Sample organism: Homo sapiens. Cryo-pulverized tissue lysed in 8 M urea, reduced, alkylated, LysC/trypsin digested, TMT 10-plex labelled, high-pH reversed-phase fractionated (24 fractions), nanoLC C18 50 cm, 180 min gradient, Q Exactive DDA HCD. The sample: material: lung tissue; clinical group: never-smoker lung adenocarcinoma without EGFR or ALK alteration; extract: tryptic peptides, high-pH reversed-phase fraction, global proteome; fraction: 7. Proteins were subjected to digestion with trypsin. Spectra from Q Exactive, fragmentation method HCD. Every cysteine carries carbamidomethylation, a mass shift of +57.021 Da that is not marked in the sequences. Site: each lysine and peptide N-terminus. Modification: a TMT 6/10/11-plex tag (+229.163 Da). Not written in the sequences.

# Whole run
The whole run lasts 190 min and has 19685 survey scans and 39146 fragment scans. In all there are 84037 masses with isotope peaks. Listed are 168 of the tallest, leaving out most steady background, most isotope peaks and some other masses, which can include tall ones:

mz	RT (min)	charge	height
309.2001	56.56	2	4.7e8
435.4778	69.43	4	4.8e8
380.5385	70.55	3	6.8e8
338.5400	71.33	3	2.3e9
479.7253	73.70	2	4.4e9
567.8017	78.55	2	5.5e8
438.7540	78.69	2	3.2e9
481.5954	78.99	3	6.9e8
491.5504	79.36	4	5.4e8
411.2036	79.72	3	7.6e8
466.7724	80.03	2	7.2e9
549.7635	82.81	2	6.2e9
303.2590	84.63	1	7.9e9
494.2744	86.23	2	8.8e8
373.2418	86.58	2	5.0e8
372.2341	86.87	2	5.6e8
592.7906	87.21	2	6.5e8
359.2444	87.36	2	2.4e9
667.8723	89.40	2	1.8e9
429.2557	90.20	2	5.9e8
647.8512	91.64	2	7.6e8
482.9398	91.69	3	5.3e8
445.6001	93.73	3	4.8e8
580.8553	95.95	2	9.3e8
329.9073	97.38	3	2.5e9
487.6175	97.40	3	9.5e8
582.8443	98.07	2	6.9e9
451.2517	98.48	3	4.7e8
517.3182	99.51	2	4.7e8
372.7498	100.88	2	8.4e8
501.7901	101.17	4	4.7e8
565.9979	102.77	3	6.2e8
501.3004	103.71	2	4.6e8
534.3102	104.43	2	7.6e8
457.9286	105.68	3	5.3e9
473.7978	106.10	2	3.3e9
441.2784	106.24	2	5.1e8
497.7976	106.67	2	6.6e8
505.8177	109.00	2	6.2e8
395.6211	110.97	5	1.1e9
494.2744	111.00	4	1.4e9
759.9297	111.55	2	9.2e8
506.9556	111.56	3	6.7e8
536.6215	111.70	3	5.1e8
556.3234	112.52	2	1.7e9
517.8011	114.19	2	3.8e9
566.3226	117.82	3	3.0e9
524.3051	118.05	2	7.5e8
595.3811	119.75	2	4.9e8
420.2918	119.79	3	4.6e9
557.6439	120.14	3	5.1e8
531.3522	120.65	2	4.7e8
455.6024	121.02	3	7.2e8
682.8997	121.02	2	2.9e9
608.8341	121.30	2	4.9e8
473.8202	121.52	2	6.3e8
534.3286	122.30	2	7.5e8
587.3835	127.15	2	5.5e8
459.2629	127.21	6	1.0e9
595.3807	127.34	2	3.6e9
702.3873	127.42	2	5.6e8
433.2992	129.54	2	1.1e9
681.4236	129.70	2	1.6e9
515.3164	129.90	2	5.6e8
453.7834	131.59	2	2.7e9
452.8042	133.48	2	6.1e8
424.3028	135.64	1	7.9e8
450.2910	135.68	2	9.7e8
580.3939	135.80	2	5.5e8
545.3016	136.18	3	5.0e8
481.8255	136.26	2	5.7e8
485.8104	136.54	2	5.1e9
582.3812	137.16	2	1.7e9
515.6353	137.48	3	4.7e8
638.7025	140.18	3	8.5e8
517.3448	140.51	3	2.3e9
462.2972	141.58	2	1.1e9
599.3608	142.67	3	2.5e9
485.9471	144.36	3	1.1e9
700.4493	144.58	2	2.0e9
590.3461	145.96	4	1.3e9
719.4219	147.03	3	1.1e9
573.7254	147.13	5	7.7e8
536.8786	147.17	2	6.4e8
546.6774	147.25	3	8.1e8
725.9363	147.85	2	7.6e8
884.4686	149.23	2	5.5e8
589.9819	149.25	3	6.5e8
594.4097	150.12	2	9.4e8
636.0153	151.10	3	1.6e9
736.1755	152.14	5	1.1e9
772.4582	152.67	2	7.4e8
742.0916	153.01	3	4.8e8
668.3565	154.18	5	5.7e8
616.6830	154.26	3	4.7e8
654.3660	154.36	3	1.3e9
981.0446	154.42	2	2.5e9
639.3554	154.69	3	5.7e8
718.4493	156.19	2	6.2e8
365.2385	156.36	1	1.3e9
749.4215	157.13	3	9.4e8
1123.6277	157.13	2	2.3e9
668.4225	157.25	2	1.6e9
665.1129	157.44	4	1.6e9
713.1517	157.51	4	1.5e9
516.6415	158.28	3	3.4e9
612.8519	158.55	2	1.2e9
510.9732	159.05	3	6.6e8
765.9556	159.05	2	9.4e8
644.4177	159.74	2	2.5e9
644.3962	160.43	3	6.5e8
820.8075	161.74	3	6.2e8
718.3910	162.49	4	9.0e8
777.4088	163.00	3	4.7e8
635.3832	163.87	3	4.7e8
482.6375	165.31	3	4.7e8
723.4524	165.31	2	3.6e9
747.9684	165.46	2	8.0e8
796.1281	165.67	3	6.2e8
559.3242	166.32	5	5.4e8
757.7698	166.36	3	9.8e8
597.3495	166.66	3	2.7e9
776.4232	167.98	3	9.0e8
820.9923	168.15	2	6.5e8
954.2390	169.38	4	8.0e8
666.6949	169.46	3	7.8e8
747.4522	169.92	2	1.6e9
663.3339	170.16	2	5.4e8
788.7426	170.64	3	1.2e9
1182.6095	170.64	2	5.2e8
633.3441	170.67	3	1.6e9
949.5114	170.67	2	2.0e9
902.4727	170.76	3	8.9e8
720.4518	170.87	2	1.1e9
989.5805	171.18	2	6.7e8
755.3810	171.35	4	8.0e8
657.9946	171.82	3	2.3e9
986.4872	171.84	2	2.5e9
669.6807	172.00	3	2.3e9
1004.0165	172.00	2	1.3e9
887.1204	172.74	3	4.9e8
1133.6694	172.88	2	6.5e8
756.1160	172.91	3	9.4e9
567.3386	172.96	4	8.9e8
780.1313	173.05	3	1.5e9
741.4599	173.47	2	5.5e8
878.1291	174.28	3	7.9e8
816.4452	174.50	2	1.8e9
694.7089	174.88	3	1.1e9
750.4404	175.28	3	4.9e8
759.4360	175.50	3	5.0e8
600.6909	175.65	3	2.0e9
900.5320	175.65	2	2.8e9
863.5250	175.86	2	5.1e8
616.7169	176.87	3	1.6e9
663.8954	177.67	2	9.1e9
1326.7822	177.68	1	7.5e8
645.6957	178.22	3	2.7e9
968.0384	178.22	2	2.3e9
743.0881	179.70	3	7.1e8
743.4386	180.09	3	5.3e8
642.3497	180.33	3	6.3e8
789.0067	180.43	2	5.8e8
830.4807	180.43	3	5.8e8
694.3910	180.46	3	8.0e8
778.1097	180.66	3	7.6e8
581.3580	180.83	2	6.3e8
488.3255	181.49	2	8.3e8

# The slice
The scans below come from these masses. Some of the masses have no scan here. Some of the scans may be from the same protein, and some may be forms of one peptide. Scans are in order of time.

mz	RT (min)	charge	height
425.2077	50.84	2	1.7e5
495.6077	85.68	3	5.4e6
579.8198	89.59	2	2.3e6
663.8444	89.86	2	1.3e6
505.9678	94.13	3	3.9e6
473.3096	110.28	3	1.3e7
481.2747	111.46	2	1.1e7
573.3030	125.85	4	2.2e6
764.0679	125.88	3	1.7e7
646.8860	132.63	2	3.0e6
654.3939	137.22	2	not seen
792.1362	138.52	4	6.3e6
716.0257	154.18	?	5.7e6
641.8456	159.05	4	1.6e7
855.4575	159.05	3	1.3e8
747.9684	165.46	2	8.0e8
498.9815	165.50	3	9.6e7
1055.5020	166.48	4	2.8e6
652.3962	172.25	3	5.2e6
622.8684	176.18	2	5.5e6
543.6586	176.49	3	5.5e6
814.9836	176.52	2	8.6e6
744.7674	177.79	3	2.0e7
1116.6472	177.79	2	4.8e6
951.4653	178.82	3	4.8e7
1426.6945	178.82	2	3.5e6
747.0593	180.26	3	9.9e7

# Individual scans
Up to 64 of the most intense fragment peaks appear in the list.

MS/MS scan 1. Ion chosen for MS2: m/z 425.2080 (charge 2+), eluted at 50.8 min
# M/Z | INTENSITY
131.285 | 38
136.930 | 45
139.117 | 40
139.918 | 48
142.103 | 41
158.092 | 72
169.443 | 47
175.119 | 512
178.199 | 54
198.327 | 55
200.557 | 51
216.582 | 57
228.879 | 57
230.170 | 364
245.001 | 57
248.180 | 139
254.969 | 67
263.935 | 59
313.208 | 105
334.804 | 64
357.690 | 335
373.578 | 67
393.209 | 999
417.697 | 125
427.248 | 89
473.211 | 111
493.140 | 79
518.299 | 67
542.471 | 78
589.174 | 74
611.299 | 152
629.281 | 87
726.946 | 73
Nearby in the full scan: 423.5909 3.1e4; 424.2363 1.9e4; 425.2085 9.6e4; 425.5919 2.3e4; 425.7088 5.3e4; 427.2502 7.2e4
Proposed peptides: no peptide assigned

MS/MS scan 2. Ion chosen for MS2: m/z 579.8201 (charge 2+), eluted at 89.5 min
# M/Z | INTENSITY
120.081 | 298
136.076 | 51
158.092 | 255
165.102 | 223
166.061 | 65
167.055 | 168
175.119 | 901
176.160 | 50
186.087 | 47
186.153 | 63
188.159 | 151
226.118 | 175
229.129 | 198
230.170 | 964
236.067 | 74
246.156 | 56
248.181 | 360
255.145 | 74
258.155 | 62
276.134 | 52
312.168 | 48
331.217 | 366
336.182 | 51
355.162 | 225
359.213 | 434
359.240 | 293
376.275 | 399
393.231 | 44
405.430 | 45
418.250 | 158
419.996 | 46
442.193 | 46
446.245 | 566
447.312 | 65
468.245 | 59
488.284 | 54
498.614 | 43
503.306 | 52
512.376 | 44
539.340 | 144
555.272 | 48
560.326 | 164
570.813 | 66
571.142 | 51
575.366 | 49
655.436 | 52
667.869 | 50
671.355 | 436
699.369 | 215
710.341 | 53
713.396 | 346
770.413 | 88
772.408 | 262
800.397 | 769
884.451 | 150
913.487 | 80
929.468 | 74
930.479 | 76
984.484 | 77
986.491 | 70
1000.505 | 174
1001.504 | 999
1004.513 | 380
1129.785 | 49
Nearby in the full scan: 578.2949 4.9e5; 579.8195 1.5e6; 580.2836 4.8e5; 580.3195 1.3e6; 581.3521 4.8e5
Proposed peptides: {"ESPQEIAR": "high, 99%"}
Explained peaks:
175.12  y1
246.16  y2
359.24  y3
488.28  y4
713.40  y6
359.21  b1
446.25  b2
671.36  b4
800.40  b5
913.49  b6
158.09  y1-NH3
229.13  y2-NH3
331.22  a1
418.25  a2
772.41  a5
570.81  precursor-H2O^2+
226.12  int(PQ)
355.16  int(PQE)
442.19  int(SPQE)
468.25  int(PQEI)
230.17  tag ion

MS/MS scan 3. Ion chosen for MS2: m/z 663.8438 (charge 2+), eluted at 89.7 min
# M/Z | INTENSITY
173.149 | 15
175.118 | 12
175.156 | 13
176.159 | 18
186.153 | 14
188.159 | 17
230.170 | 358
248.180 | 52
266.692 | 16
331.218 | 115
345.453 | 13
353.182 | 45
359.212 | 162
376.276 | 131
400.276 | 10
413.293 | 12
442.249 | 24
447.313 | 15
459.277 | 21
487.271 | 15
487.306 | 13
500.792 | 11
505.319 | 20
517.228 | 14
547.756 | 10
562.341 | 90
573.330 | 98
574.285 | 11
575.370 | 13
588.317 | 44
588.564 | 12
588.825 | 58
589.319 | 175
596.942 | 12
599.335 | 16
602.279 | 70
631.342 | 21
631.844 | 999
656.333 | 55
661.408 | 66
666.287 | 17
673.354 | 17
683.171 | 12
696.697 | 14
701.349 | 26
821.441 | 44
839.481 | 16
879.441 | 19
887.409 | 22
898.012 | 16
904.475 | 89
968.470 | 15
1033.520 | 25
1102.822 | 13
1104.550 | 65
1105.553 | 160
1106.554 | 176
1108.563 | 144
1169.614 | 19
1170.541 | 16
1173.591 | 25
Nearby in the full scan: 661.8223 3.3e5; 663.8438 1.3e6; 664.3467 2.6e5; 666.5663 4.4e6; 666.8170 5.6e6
Proposed peptides: {"EM(ox)CVGEK": "high, 99%"}
Explained peaks:
376.28  y1
505.32  y2
562.34  y3
661.41  y4
821.44  y5
968.47  y6
359.21  b1
666.29  b3
487.31  y2-H2O
904.48  y6-CH4SO
442.25  b2-CH4SO
602.28  b3-CH4SO
701.35  b4-CH4SO
887.41  b6-CH4SO
331.22  a1
631.84  precursor-CH4SO^2+
230.17  tag ion

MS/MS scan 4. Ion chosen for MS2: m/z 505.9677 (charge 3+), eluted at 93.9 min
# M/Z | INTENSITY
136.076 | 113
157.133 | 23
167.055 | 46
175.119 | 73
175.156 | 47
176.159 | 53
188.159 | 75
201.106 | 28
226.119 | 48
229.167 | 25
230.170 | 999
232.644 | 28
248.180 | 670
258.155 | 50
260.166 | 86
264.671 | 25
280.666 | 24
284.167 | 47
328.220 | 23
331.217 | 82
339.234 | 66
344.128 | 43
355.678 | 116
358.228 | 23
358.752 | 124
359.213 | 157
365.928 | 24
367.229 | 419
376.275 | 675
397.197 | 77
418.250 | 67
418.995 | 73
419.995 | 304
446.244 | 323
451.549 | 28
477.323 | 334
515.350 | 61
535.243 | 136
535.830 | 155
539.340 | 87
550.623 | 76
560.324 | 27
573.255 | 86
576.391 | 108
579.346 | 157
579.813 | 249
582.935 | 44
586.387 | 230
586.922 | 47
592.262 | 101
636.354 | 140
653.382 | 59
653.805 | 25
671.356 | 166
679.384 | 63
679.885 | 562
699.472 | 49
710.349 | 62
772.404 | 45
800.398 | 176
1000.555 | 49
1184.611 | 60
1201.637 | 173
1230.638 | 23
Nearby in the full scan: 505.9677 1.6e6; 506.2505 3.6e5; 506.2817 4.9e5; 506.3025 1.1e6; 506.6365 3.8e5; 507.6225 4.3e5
Against scan 2, this peptide measures about 357.26 Da heavier. Shared peaks include that scan's b1, b2, b4 and b5.
Proposed peptides: {"ESPQEIARK": "high, 98%"}
Explained peaks:
376.28  y1
358.75  y4^2+
535.83  y7^2+
579.35  y8^2+
359.21  b1
446.24  b2
671.36  b4
800.40  b5
515.35  y2-NH3
586.39  y3-NH3
699.47  y4-NH3
331.22  a1
418.25  a2
772.40  a5
230.17  tag ion

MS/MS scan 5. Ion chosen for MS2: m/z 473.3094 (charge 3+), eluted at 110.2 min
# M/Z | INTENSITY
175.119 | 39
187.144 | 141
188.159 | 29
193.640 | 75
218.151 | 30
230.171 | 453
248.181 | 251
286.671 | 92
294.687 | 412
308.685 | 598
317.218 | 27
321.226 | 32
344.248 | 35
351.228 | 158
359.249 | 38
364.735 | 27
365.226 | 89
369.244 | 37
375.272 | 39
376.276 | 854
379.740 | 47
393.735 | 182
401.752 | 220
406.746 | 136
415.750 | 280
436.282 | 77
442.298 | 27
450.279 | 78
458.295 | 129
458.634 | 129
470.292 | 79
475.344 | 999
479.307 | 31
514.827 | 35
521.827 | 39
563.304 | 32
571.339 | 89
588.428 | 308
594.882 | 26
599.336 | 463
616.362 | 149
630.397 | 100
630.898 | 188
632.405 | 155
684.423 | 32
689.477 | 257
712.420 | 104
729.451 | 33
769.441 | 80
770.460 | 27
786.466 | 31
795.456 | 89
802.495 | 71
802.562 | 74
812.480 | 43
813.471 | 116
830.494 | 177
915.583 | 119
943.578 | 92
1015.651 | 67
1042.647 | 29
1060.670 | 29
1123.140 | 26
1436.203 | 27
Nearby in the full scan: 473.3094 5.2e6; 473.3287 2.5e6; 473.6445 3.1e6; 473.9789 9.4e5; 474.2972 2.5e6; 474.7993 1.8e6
Proposed peptides: {"RTEITIVK": "high, 99%"}
Explained peaks:
376.28  y1
475.34  y2
588.43  y3
689.48  y4
802.56  y5
193.64  b1^2+
616.36  b3
308.69  b3^2+
729.45  b4
365.23  b4^2+
830.49  b5
415.75  b5^2+
943.58  b6
1042.65  b7
521.83  b7^2+
359.25  y1-NH3
470.29  b2-NH3
599.34  b3-NH3
712.42  b4-NH3
812.48  b5-H2O
813.47  b5-NH3
406.75  b5-H2O^2+
802.50  a5
915.58  a6
230.17  tag ion

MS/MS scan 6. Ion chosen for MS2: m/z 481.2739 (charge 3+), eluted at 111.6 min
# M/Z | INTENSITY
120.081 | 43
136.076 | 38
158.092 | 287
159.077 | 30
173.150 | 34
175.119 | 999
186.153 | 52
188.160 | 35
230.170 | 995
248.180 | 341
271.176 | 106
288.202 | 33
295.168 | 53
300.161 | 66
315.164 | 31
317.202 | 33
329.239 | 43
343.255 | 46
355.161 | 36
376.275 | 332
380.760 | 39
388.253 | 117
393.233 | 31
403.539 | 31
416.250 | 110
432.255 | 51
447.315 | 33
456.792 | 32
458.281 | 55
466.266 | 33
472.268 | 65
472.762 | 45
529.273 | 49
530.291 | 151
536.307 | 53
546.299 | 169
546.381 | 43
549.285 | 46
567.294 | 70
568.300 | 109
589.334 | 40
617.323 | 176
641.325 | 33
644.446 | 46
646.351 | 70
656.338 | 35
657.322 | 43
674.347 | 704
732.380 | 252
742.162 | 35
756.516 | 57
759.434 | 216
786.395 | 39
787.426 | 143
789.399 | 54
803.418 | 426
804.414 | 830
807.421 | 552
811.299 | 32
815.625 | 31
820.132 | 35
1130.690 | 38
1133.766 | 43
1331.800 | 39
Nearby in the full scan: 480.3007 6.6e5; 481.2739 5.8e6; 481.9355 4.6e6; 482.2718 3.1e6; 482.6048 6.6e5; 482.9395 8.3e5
Proposed peptides: unassigned

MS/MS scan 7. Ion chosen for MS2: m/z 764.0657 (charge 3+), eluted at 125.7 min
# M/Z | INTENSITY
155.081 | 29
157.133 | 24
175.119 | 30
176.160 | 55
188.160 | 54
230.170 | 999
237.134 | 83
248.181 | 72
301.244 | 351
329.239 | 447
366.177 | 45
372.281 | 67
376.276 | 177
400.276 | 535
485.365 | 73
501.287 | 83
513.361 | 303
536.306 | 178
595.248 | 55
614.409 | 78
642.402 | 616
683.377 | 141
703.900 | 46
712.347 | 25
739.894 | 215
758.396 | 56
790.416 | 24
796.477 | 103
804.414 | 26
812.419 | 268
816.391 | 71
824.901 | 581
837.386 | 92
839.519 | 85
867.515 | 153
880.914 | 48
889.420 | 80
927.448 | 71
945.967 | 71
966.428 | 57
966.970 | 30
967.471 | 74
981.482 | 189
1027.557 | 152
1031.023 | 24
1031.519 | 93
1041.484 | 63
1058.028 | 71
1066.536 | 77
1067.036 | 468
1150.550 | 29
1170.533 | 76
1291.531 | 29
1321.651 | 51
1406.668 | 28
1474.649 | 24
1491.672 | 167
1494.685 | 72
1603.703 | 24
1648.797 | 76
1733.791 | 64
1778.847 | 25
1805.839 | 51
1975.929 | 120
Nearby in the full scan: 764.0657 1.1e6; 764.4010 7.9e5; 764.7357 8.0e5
Proposed peptides: {"VAIEPGAPRENDEFCK": "high, 99%"}
Explained peaks:
376.28  y1
536.31  y2
683.38  y3
812.42  y4
927.45  y5
1041.48  y6
1170.53  y7
712.35  y9^2+
1648.80  y12
824.90  y12^2+
889.42  y13^2+
945.97  y14^2+
981.48  y15^2+
329.24  b1
400.28  b2
513.36  b3
642.40  b4
796.48  b6
867.52  b7
739.89  b12^2+
804.41  b13^2+
1406.67  y9-NH3
816.39  y12-NH3^2+
880.91  y13-NH3^2+
301.24  a1
372.28  a2
485.37  a3
614.41  a4
839.52  a7
758.40  precursor-NH3^3+
155.08  int(PG)
230.17  tag ion

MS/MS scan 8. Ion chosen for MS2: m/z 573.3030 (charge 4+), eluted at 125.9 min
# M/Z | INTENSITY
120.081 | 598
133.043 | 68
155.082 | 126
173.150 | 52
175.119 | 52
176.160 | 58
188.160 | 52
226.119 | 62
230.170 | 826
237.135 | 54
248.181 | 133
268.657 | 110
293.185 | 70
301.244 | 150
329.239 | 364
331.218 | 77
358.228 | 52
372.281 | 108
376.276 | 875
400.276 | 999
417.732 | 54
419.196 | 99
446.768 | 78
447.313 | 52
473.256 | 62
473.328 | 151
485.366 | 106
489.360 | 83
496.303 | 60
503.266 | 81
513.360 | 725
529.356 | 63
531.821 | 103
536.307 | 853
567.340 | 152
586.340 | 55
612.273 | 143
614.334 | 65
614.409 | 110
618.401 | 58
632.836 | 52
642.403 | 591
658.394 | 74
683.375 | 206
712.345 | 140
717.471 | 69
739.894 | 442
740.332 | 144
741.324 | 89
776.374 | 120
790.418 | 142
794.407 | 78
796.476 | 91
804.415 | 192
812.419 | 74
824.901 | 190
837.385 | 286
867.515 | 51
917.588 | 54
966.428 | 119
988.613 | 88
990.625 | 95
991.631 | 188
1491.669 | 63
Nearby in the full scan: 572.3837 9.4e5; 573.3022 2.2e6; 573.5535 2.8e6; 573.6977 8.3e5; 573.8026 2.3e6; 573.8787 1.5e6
The same neutral mass as scan 7, at another charge and at about the same time. Recurring here: scan 7's b12^2+, b13^2+, y1, y2, y3, y4, y9^2+ and y12^2+.
Proposed peptides: {"VAIEPGAPRENDEFCK": "high, 99%"}
Explained peaks:
376.28  y1
536.31  y2
268.66  y2^2+
683.38  y3
812.42  y4
712.35  y9^2+
776.37  y11^2+
824.90  y12^2+
329.24  b1
400.28  b2
513.36  b3
642.40  b4
796.48  b6
867.52  b7
739.89  b12^2+
804.42  b13^2+
794.41  y4-H2O
301.24  a1
372.28  a2
485.37  a3
614.41  a4
155.08  int(PG)
226.12  int(PGA)
612.27  int(PREND)
120.08  imm(F)
133.04  imm(C(cam))
230.17  tag ion

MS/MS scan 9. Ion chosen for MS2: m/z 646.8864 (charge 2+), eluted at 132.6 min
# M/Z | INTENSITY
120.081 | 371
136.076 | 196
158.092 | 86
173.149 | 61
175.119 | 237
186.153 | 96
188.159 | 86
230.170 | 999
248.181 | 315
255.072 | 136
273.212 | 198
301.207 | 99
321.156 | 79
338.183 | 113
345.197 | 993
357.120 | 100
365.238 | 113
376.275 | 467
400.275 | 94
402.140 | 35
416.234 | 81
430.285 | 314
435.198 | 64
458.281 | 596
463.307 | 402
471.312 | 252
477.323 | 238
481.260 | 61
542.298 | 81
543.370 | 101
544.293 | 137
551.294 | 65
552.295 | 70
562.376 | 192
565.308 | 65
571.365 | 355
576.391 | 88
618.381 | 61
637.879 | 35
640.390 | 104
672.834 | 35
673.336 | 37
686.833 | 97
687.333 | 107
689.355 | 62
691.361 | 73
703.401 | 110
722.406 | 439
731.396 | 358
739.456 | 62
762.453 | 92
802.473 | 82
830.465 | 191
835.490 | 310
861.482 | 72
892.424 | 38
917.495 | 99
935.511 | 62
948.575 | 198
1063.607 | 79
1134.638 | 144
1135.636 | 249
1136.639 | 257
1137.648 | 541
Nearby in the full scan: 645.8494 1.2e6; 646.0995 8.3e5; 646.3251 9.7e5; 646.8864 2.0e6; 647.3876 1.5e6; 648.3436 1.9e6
Proposed peptides: {"DIICVSK": "high, 99%"}
Explained peaks:
376.28  y1
463.31  y2
562.38  y3
722.41  y4
835.49  y5
948.58  y6
345.20  b1
458.28  b2
571.37  b3
731.40  b4
830.47  b5
917.50  b6
430.29  a2
543.37  a3
703.40  a4
802.47  a5
637.88  precursor-H2O^2+
230.17  tag ion

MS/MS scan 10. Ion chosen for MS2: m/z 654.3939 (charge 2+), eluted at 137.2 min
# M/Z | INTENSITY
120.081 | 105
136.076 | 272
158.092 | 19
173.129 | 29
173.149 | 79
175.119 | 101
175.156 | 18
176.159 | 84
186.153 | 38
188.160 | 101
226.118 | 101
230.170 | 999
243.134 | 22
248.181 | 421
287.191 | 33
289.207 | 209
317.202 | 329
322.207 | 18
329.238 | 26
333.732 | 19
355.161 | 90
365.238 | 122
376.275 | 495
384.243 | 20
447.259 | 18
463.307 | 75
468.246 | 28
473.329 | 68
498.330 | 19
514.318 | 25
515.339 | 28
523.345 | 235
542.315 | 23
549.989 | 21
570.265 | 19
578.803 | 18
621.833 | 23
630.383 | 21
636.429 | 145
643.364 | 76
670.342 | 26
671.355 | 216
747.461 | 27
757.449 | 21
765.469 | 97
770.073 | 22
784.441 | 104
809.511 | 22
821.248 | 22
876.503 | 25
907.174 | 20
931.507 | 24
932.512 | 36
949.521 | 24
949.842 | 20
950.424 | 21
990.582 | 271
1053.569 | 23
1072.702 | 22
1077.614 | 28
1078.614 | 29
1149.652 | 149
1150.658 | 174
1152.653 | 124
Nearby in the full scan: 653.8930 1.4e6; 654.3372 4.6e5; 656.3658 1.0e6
Proposed peptides: {"SPQELFK at M+1": "fairly high, 95%"}
Explained peaks:
376.28  y1
523.35  y2
636.43  y3
765.47  y4
990.58  y6
317.20  b1
542.32  b3
671.36  b4
784.44  b5
931.51  b6
747.46  y4-H2O
876.50  y5-NH3
289.21  a1
514.32  a3
643.36  a4
355.16  int(PQE)
468.25  int(PQEL)
120.08  imm(F)
230.17  tag ion
932.51  b6 isotope

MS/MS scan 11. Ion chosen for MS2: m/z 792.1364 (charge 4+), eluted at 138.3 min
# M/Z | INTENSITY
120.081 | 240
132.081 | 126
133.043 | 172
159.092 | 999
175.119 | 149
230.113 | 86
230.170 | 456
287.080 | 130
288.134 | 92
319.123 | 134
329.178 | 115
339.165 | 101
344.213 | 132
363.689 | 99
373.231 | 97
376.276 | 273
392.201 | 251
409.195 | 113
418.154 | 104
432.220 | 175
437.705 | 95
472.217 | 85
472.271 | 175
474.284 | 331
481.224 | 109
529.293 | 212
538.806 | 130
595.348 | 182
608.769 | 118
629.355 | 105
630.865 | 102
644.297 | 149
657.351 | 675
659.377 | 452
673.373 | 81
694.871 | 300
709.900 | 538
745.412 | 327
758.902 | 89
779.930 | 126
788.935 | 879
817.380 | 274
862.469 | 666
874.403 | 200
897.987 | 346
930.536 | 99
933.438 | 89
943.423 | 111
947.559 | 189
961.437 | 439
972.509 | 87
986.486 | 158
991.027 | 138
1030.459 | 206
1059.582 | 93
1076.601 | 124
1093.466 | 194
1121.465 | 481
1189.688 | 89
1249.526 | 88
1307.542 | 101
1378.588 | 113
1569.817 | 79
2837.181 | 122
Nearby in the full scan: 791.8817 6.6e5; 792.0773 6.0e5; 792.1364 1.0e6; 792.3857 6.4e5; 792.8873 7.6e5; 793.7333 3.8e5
Proposed peptides: {"NQGQCGSCWAFSATGALEGQM(ox)FRK": "fairly high, 90%"}
Explained peaks:
376.28  y1
344.21  b1
472.27  b2
529.29  b3
657.35  b4
817.38  b5
874.40  b6
961.44  b7
1121.47  b8
1307.54  b9
1378.59  b10
947.56  y6-CH4SO
1076.60  y7-CH4SO
1189.69  y8-CH4SO
943.42  b7-H2O
629.36  a4
933.44  a7
1093.47  a8
230.11  int(ATG)
418.15  int(CWA)
120.08  imm(F)
133.04  imm(C(cam))
159.09  imm(W)
230.17  tag ion

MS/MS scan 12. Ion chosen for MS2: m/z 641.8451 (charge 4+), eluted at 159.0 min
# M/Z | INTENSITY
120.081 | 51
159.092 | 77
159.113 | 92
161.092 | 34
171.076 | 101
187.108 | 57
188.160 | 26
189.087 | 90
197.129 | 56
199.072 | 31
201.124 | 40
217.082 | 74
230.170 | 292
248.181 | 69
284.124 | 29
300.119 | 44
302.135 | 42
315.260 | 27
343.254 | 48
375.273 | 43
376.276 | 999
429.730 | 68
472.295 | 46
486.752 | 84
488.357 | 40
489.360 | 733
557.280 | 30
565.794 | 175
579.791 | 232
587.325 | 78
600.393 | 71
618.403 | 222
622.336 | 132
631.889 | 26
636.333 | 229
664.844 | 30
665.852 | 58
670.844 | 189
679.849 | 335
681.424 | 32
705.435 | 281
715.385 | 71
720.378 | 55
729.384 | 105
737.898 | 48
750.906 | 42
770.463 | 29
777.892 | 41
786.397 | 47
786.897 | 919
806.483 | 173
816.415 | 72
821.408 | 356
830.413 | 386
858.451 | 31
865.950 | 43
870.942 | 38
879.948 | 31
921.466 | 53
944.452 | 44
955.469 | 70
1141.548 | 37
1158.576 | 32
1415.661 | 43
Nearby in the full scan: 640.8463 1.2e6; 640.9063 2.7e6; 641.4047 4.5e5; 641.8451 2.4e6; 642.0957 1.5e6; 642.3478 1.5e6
Proposed peptides: {"LEDRDNWISVDSVTSEIK": "high, 99%"}
Explained peaks:
376.28  y1
489.36  y2
618.40  y3
705.44  y4
806.48  y5
343.25  b1
472.30  b2
587.33  b3
858.45  b5
429.73  b5^2+
486.75  b6^2+
1158.58  b7
579.79  b7^2+
636.33  b8^2+
679.85  b9^2+
729.38  b10^2+
786.90  b11^2+
830.41  b12^2+
879.95  b13^2+
600.39  y3-H2O
955.47  b6-NH3
1141.55  b7-NH3
670.84  b9-H2O^2+
720.38  b10-H2O^2+
777.89  b11-H2O^2+
821.41  b12-H2O^2+
870.94  b13-H2O^2+
921.47  b14-H2O^2+
315.26  a1
159.11  int(SV-CO)
161.09  int(TS-CO)
171.08  int(TS-H2O)
187.11  int(SV)
189.09  int(TS)
199.07  int(SE-H2O)
201.12  int(IS)
217.08  int(SE)
284.12  int(SVD-H2O)
302.14  int(SVD)
159.09  imm(W)
230.17  tag ion

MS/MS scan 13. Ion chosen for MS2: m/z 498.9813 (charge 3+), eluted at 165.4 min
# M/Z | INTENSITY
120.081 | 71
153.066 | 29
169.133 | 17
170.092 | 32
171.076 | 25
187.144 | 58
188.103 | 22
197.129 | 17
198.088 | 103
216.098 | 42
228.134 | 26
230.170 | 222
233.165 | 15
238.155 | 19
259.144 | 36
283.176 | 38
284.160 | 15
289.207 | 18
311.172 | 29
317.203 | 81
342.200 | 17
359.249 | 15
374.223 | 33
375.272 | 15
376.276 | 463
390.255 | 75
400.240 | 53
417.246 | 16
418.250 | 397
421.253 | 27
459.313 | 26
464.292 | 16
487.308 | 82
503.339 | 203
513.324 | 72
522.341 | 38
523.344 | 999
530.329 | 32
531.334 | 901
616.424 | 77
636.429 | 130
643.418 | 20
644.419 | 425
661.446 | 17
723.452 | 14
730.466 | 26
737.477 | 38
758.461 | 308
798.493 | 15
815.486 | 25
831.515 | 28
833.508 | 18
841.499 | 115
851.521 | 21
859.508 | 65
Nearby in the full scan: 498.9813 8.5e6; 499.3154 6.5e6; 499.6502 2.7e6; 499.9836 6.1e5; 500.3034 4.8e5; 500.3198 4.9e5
Proposed peptides: {"STLINTLFK": "high, 99%"}
Explained peaks:
376.28  y1
523.34  y2
636.43  y3
737.48  y4
851.52  y5
317.20  b1
418.25  b2
531.33  b3
644.42  b4
758.46  b5
859.51  b6
359.25  y1-NH3
833.51  y5-H2O
400.24  b2-H2O
513.32  b3-H2O
841.50  b6-H2O
289.21  a1
390.26  a2
503.34  a3
616.42  a4
730.47  a5
831.52  a6
188.10  int(NT-CO)
198.09  int(NT-H2O)
216.10  int(NT)
228.13  int(IN)
120.08  imm(F)
230.17  tag ion

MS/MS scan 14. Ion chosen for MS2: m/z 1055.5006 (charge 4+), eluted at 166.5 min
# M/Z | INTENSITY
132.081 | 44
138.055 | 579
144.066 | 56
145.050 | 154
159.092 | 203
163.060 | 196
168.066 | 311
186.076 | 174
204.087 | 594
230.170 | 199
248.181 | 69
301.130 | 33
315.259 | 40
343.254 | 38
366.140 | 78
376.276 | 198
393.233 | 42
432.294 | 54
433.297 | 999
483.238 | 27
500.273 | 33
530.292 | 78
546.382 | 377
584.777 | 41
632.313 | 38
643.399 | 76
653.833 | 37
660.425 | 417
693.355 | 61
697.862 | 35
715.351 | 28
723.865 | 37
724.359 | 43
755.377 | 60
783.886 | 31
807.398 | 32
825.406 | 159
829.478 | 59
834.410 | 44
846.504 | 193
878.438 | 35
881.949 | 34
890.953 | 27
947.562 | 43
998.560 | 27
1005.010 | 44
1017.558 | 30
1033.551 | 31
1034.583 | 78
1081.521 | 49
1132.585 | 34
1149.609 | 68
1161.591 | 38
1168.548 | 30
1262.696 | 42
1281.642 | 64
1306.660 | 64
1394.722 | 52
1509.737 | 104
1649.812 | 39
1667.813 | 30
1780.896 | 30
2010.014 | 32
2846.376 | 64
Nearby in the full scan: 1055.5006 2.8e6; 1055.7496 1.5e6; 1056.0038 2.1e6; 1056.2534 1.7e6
Proposed peptides: not identified

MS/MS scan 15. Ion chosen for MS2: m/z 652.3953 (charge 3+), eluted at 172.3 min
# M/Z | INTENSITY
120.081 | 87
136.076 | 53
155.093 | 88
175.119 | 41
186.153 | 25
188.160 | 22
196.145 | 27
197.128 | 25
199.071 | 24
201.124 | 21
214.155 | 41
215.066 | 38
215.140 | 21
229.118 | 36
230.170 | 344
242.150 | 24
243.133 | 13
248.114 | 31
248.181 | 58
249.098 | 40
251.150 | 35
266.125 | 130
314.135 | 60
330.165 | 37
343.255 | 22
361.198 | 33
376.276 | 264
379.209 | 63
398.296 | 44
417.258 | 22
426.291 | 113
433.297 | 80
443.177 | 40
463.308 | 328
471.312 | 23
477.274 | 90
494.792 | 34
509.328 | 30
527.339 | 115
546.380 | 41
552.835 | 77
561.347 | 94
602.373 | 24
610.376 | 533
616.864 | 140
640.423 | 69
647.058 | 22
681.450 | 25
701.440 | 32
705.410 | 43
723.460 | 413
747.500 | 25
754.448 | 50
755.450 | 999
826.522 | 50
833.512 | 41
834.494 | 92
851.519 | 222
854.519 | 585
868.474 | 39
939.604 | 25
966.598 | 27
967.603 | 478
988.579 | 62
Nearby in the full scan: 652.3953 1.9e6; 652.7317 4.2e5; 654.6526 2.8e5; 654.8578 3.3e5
Proposed peptides: {"PVTLDVLHQIFSK": "high, 99%"}
Explained peaks:
376.28  y1
463.31  y2
610.38  y3
723.46  y4
851.52  y5
988.58  y6
494.79  y6^2+
426.29  b2
527.34  b3
640.42  b4
755.45  b5
854.52  b6
967.60  b7
552.84  b8^2+
616.86  b9^2+
833.51  y5-H2O
834.49  y5-NH3
417.26  y5-H2O^2+
509.33  b3-H2O
398.30  a2
826.52  a6
939.60  a7
197.13  int(TL-H2O)
201.12  int(VT)
214.16  int(QI-CO)
215.14  int(TL)
229.12  int(LD)
242.15  int(QI)
251.15  int(LH)
266.13  int(HQ)
330.17  int(TLD)
379.21  int(LHQ)
120.08  imm(F)
230.17  tag ion

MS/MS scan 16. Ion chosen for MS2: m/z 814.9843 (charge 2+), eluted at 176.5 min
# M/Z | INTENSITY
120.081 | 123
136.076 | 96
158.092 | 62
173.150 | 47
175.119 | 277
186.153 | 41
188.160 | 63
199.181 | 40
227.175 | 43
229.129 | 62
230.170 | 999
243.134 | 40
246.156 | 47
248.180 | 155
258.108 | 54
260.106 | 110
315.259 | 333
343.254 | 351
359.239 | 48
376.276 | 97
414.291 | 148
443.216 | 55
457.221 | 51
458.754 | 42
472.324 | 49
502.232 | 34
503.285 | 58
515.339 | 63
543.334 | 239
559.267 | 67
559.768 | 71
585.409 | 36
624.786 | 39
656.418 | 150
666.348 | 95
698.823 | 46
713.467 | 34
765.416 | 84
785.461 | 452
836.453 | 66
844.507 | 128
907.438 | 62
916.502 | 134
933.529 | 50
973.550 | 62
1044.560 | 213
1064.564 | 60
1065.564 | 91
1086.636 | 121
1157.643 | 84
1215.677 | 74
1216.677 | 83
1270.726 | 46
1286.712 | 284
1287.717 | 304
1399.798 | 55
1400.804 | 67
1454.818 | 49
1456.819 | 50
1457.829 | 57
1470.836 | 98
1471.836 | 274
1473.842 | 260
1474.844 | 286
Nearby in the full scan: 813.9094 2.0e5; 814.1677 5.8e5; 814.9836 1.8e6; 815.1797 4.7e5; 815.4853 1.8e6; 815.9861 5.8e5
Proposed peptides: {"IAELEMQLLLAR": "high, 99%"}
Explained peaks:
175.12  y1
246.16  y2
359.24  y3
472.32  y4
585.41  y5
713.47  y6
844.51  y7
973.55  y8
1086.64  y9
1215.68  y10
1286.71  y11
343.25  b1
414.29  b2
543.33  b3
656.42  b4
785.46  b5
916.50  b6
1044.56  b7
1157.64  b8
1270.73  b9
158.09  y1-NH3
229.13  y2-NH3
315.26  a1
515.34  a3
199.18  int(LL-CO)
227.18  int(LL)
243.13  int(EL)
260.11  int(MQ)
443.22  int(AELE)
502.23  int(LEMQ)
230.17  tag ion
1216.68  y10 isotope
1287.72  y11 isotope

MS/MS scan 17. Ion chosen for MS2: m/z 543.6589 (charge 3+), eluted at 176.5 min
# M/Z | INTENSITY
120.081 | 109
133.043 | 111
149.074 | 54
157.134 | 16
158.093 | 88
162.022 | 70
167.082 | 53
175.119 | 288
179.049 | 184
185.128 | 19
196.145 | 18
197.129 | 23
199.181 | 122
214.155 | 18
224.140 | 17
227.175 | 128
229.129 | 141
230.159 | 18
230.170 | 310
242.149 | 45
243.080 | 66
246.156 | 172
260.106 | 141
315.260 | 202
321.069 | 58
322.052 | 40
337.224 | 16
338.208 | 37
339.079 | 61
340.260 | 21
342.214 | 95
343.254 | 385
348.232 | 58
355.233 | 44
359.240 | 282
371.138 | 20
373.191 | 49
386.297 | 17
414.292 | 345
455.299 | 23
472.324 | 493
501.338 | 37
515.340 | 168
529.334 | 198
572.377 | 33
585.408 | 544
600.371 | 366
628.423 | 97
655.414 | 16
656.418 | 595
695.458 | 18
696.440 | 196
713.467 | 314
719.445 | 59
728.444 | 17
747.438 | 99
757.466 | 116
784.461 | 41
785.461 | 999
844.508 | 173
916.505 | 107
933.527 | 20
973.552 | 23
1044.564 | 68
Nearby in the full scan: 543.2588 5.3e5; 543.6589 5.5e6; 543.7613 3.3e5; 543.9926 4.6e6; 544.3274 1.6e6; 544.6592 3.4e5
The same neutral mass as scan 16, at another charge and at about the same time. The peaks in common include that scan's y1, y2, y3, y4, y5, y6, y7 and y8.
Proposed peptides: {"IAELEMQLLLAR": "high, 99%"}
Explained peaks:
175.12  y1
246.16  y2
359.24  y3
472.32  y4
585.41  y5
713.47  y6
844.51  y7
973.55  y8
343.25  b1
414.29  b2
656.42  b4
785.46  b5
916.51  b6
1044.56  b7
158.09  y1-NH3
229.13  y2-NH3
342.21  y3-NH3
455.30  y4-NH3
696.44  y6-NH3
315.26  a1
386.30  a2
515.34  a3
628.42  a4
757.47  a5
157.13  int(LA-CO)
185.13  int(LA)
199.18  int(LL-CO)
214.16  int(QL-CO)
227.18  int(LL)
242.15  int(QL)
260.11  int(MQ)
340.26  int(LLL)
355.23  int(QLL)
373.19  int(MQL)
230.17  tag ion

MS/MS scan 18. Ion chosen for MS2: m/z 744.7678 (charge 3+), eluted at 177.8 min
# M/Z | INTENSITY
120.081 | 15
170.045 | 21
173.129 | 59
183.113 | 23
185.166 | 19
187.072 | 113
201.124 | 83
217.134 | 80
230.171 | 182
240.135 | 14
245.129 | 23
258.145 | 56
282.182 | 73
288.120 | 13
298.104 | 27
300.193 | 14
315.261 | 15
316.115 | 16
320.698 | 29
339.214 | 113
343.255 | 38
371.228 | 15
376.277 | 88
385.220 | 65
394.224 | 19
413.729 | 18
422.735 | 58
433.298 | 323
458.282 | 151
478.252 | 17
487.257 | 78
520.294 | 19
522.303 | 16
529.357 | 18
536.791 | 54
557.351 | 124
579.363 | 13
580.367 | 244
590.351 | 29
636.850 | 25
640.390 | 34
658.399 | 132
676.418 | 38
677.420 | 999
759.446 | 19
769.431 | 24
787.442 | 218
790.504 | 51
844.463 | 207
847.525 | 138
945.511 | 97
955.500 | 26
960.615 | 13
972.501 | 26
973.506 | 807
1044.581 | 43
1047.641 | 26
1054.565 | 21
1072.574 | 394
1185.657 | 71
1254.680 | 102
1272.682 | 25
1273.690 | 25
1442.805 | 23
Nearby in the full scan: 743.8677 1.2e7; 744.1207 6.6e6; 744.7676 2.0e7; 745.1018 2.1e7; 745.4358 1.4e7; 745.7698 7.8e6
Proposed peptides: {"IDVTEGEVISLGLPFGK": "high, 99%"}
Explained peaks:
376.28  y1
433.30  y2
580.37  y3
677.42  y4
339.21  y4^2+
790.50  y5
847.53  y6
960.62  y7
1047.64  y8
343.26  b1
458.28  b2
557.35  b3
658.40  b4
787.44  b5
844.46  b6
973.51  b7
1072.57  b8
1185.66  b9
1272.68  b10
1442.81  b12
640.39  b4-H2O
769.43  b5-H2O
955.50  b7-H2O
1054.57  b8-H2O
1254.68  b10-H2O
315.26  a1
529.36  a3
759.45  a5
945.51  a7
1044.58  a8
173.13  int(VT-CO)
183.11  int(VT-H2O)
187.07  int(EG)
201.12  int(VT)
217.13  int(PF-CO)
240.14  int(SLG-H2O)
245.13  int(PF)
258.15  int(SLG)
282.18  int(VIS-H2O)
288.12  int(TEG)
298.10  int(EGE-H2O)
300.19  int(VIS)
316.12  int(EGE)
371.23  int(ISLG)
120.08  imm(F)
230.17  tag ion
1273.69  b10 isotope

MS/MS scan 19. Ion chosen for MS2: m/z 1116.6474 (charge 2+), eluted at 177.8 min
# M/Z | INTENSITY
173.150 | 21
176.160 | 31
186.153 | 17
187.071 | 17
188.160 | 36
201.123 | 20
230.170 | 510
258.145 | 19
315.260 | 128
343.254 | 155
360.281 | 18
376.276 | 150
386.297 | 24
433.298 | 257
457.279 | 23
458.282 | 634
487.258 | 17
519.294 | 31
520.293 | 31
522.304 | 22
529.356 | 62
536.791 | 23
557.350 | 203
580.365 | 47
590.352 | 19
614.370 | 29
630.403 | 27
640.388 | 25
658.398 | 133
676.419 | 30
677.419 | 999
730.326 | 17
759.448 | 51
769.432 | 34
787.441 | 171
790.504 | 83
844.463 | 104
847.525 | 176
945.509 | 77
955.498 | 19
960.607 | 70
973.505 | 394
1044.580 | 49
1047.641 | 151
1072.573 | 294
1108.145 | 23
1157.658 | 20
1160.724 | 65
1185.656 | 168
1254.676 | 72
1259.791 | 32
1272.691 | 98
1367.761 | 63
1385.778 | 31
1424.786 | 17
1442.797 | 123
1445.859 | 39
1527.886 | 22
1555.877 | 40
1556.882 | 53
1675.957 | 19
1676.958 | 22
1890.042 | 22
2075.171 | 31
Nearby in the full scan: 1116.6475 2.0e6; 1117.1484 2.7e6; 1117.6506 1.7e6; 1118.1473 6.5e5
Same neutral mass as scan 18, in a different charge state and at about the same time. The peaks in common include that scan's y1, y2, y3, y4, y5, y6, y7 and y8.
Proposed peptides: {"IDVTEGEVISLGLPFGK": "high, 99%"}
Explained peaks:
376.28  y1
433.30  y2
580.37  y3
677.42  y4
790.50  y5
847.53  y6
960.61  y7
1047.64  y8
1160.72  y9
1259.79  y10
630.40  y10^2+
1445.86  y12
1675.96  y14
1890.04  y16
343.25  b1
458.28  b2
557.35  b3
658.40  b4
787.44  b5
844.46  b6
973.51  b7
1072.57  b8
1185.66  b9
1272.69  b10
1385.78  b11
1442.80  b12
1555.88  b13
1556.88  y13-H2O
640.39  b4-H2O
769.43  b5-H2O
955.50  b7-H2O
1254.68  b10-H2O
1367.76  b11-H2O
1424.79  b12-H2O
315.26  a1
529.36  a3
759.45  a5
945.51  a7
1044.58  a8
1157.66  a9
1527.89  a13
1108.15  precursor-NH3^2+
187.07  int(EG)
201.12  int(VT)
258.15  int(SLG)
230.17  tag ion
1676.96  y14 isotope

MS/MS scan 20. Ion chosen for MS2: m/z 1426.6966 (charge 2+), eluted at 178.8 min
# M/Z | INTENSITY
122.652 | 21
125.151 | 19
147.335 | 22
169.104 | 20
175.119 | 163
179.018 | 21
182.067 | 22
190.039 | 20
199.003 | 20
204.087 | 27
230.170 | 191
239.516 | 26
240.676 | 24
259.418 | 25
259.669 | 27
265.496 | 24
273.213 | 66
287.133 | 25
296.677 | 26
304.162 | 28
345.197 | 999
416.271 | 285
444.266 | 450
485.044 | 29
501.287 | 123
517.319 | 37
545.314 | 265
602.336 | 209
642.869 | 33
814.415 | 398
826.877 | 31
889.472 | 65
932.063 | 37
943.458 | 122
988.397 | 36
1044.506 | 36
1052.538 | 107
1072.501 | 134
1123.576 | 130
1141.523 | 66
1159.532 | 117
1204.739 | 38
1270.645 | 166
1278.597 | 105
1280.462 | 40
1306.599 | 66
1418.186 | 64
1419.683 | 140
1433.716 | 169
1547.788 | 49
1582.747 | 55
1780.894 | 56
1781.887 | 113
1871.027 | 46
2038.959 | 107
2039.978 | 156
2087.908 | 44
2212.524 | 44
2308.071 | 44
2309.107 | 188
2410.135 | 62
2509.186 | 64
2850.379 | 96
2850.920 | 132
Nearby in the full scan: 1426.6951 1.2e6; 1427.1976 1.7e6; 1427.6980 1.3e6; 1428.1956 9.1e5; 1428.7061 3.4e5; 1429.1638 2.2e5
Proposed peptides: {"DVTGPDEESFLYFAYGSNLLTER": "high, 99%"}
Explained peaks:
175.12  y1
304.16  y2
889.47  y8
1052.54  y9
1123.58  y10
1270.65  y11
1433.72  y12
1780.89  y15
2038.96  y17
2308.07  y20
345.20  b1
444.27  b2
545.31  b3
602.34  b4
814.42  b6
943.46  b7
1072.50  b8
1159.53  b9
1306.60  b10
1419.68  b11
1582.75  b12
287.13  y2-NH3
1141.52  b9-H2O
416.27  a2
517.32  a3
1044.51  a8
1418.19  precursor-NH3^2+
230.17  tag ion
1781.89  y15 isotope
2039.98  y17 isotope

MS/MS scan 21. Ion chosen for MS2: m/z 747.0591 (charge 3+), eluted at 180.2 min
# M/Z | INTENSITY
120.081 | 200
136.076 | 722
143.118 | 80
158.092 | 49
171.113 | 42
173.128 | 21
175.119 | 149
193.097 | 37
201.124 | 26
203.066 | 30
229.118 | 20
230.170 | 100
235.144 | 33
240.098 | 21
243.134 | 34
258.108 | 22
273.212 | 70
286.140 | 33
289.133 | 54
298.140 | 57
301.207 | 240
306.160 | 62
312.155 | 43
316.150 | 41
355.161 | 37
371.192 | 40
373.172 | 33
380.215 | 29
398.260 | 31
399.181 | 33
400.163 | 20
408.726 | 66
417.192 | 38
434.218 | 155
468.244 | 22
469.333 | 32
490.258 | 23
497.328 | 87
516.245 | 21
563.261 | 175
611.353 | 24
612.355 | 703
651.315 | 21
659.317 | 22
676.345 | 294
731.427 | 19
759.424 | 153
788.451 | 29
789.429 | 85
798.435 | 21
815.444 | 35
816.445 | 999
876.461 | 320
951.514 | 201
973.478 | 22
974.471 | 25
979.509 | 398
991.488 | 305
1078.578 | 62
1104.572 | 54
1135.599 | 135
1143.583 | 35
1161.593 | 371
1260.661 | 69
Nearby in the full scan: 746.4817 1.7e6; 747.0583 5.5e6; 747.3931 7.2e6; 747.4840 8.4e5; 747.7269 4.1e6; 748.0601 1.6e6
Proposed peptides: {"APVDFGYVGIDSILEQMR": "high, 99%"}
Explained peaks:
175.12  y1
306.16  y2
434.22  y3
563.26  y4
676.35  y5
789.43  y6
876.46  y7
991.49  y8
1104.57  y9
1161.59  y10
1260.66  y11
301.21  b1
398.26  b2
497.33  b3
612.36  b4
759.42  b5
816.45  b6
979.51  b7
1078.58  b8
1135.60  b9
158.09  y1-NH3
289.13  y2-NH3
417.19  y3-NH3
659.32  y5-NH3
973.48  y8-H2O
1143.58  y10-H2O
798.44  b6-H2O
273.21  a1
469.33  a3
731.43  a5
788.45  a6
951.51  a7
143.12  int(GI-CO)
171.11  int(GI)
173.13  int(SI-CO)
201.12  int(SI)
203.07  int(DS)
229.12  int(ID)
240.10  int(EQ-H2O)
243.13  int(LE)
258.11  int(EQ)
286.14  int(GID)
298.14  int(IDS-H2O)
312.16  int(PVD)
316.15  int(IDS)
371.19  int(LEQ)
373.17  int(GIDS)
516.25  int(PVDFG)
120.08  imm(F)
136.08  imm(Y)
230.17  tag ion

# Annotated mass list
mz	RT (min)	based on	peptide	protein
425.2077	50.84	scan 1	unknown	-
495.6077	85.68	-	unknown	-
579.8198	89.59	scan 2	ESPQEIAR	SORD
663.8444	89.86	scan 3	EM(ox)CVGEK	FKBP9 (or a close relative)
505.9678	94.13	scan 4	ESPQEIARK	SORD
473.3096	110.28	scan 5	RTEITIVK	SEPTIN9
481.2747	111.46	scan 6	unknown	-
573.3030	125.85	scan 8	VAIEPGAPRENDEFCK	SORD
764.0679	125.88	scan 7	VAIEPGAPRENDEFCK	SORD
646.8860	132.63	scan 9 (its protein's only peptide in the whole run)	DIICVSK	ADAMTSL4 (rests on one peptide)
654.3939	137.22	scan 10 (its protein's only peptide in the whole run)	SPQELFK at M+1	NBEAL1 (rests on one peptide)
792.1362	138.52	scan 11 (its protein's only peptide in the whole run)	NQGQCGSCWAFSATGALEGQM(ox)FRK	CTSL (rests on one peptide)
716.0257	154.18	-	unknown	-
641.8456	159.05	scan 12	LEDRDNWISVDSVTSEIK	DSG2
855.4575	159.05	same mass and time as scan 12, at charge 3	LEDRDNWISVDSVTSEIK	DSG2
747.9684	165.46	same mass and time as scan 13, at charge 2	STLINTLFK	SEPTIN9
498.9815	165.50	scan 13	STLINTLFK	SEPTIN9
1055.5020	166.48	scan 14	unknown	-
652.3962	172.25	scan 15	PVTLDVLHQIFSK	PTBP1 (or a close relative)
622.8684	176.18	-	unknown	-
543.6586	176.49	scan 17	IAELEMQLLLAR	CYP27A1
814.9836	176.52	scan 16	IAELEMQLLLAR	CYP27A1
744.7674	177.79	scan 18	IDVTEGEVISLGLPFGK	PTBP1
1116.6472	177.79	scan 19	IDVTEGEVISLGLPFGK	PTBP1
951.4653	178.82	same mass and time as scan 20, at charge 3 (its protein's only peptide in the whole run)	DVTGPDEESFLYFAYGSNLLTER	GGCT (rests on one peptide)
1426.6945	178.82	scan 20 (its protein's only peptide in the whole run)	DVTGPDEESFLYFAYGSNLLTER	GGCT (rests on one peptide)
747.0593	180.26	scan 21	APVDFGYVGIDSILEQMR	SEPTIN9

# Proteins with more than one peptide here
- Scans 2, 4, 7 and 8: 3 peptides of Sorbitol dehydrogenase (SORD, Q00796). These scans cover residues 92-107 and 227-235 of its 357 residues.
- Scans 5, 13 and 21: 3 peptides of Septin-9 (SEPTIN9, Q9UHD8). These scans cover residues 149-156, 272-289 and 312-320 of its 586 residues.
- Scans 15, 18 and 19: 2 peptides of Polypyrimidine tract-binding protein 1 (PTBP1, P26599). These scans cover residues 68-84 and 194-206 of its 557 residues. 1 of the peptides could also come from a close relative.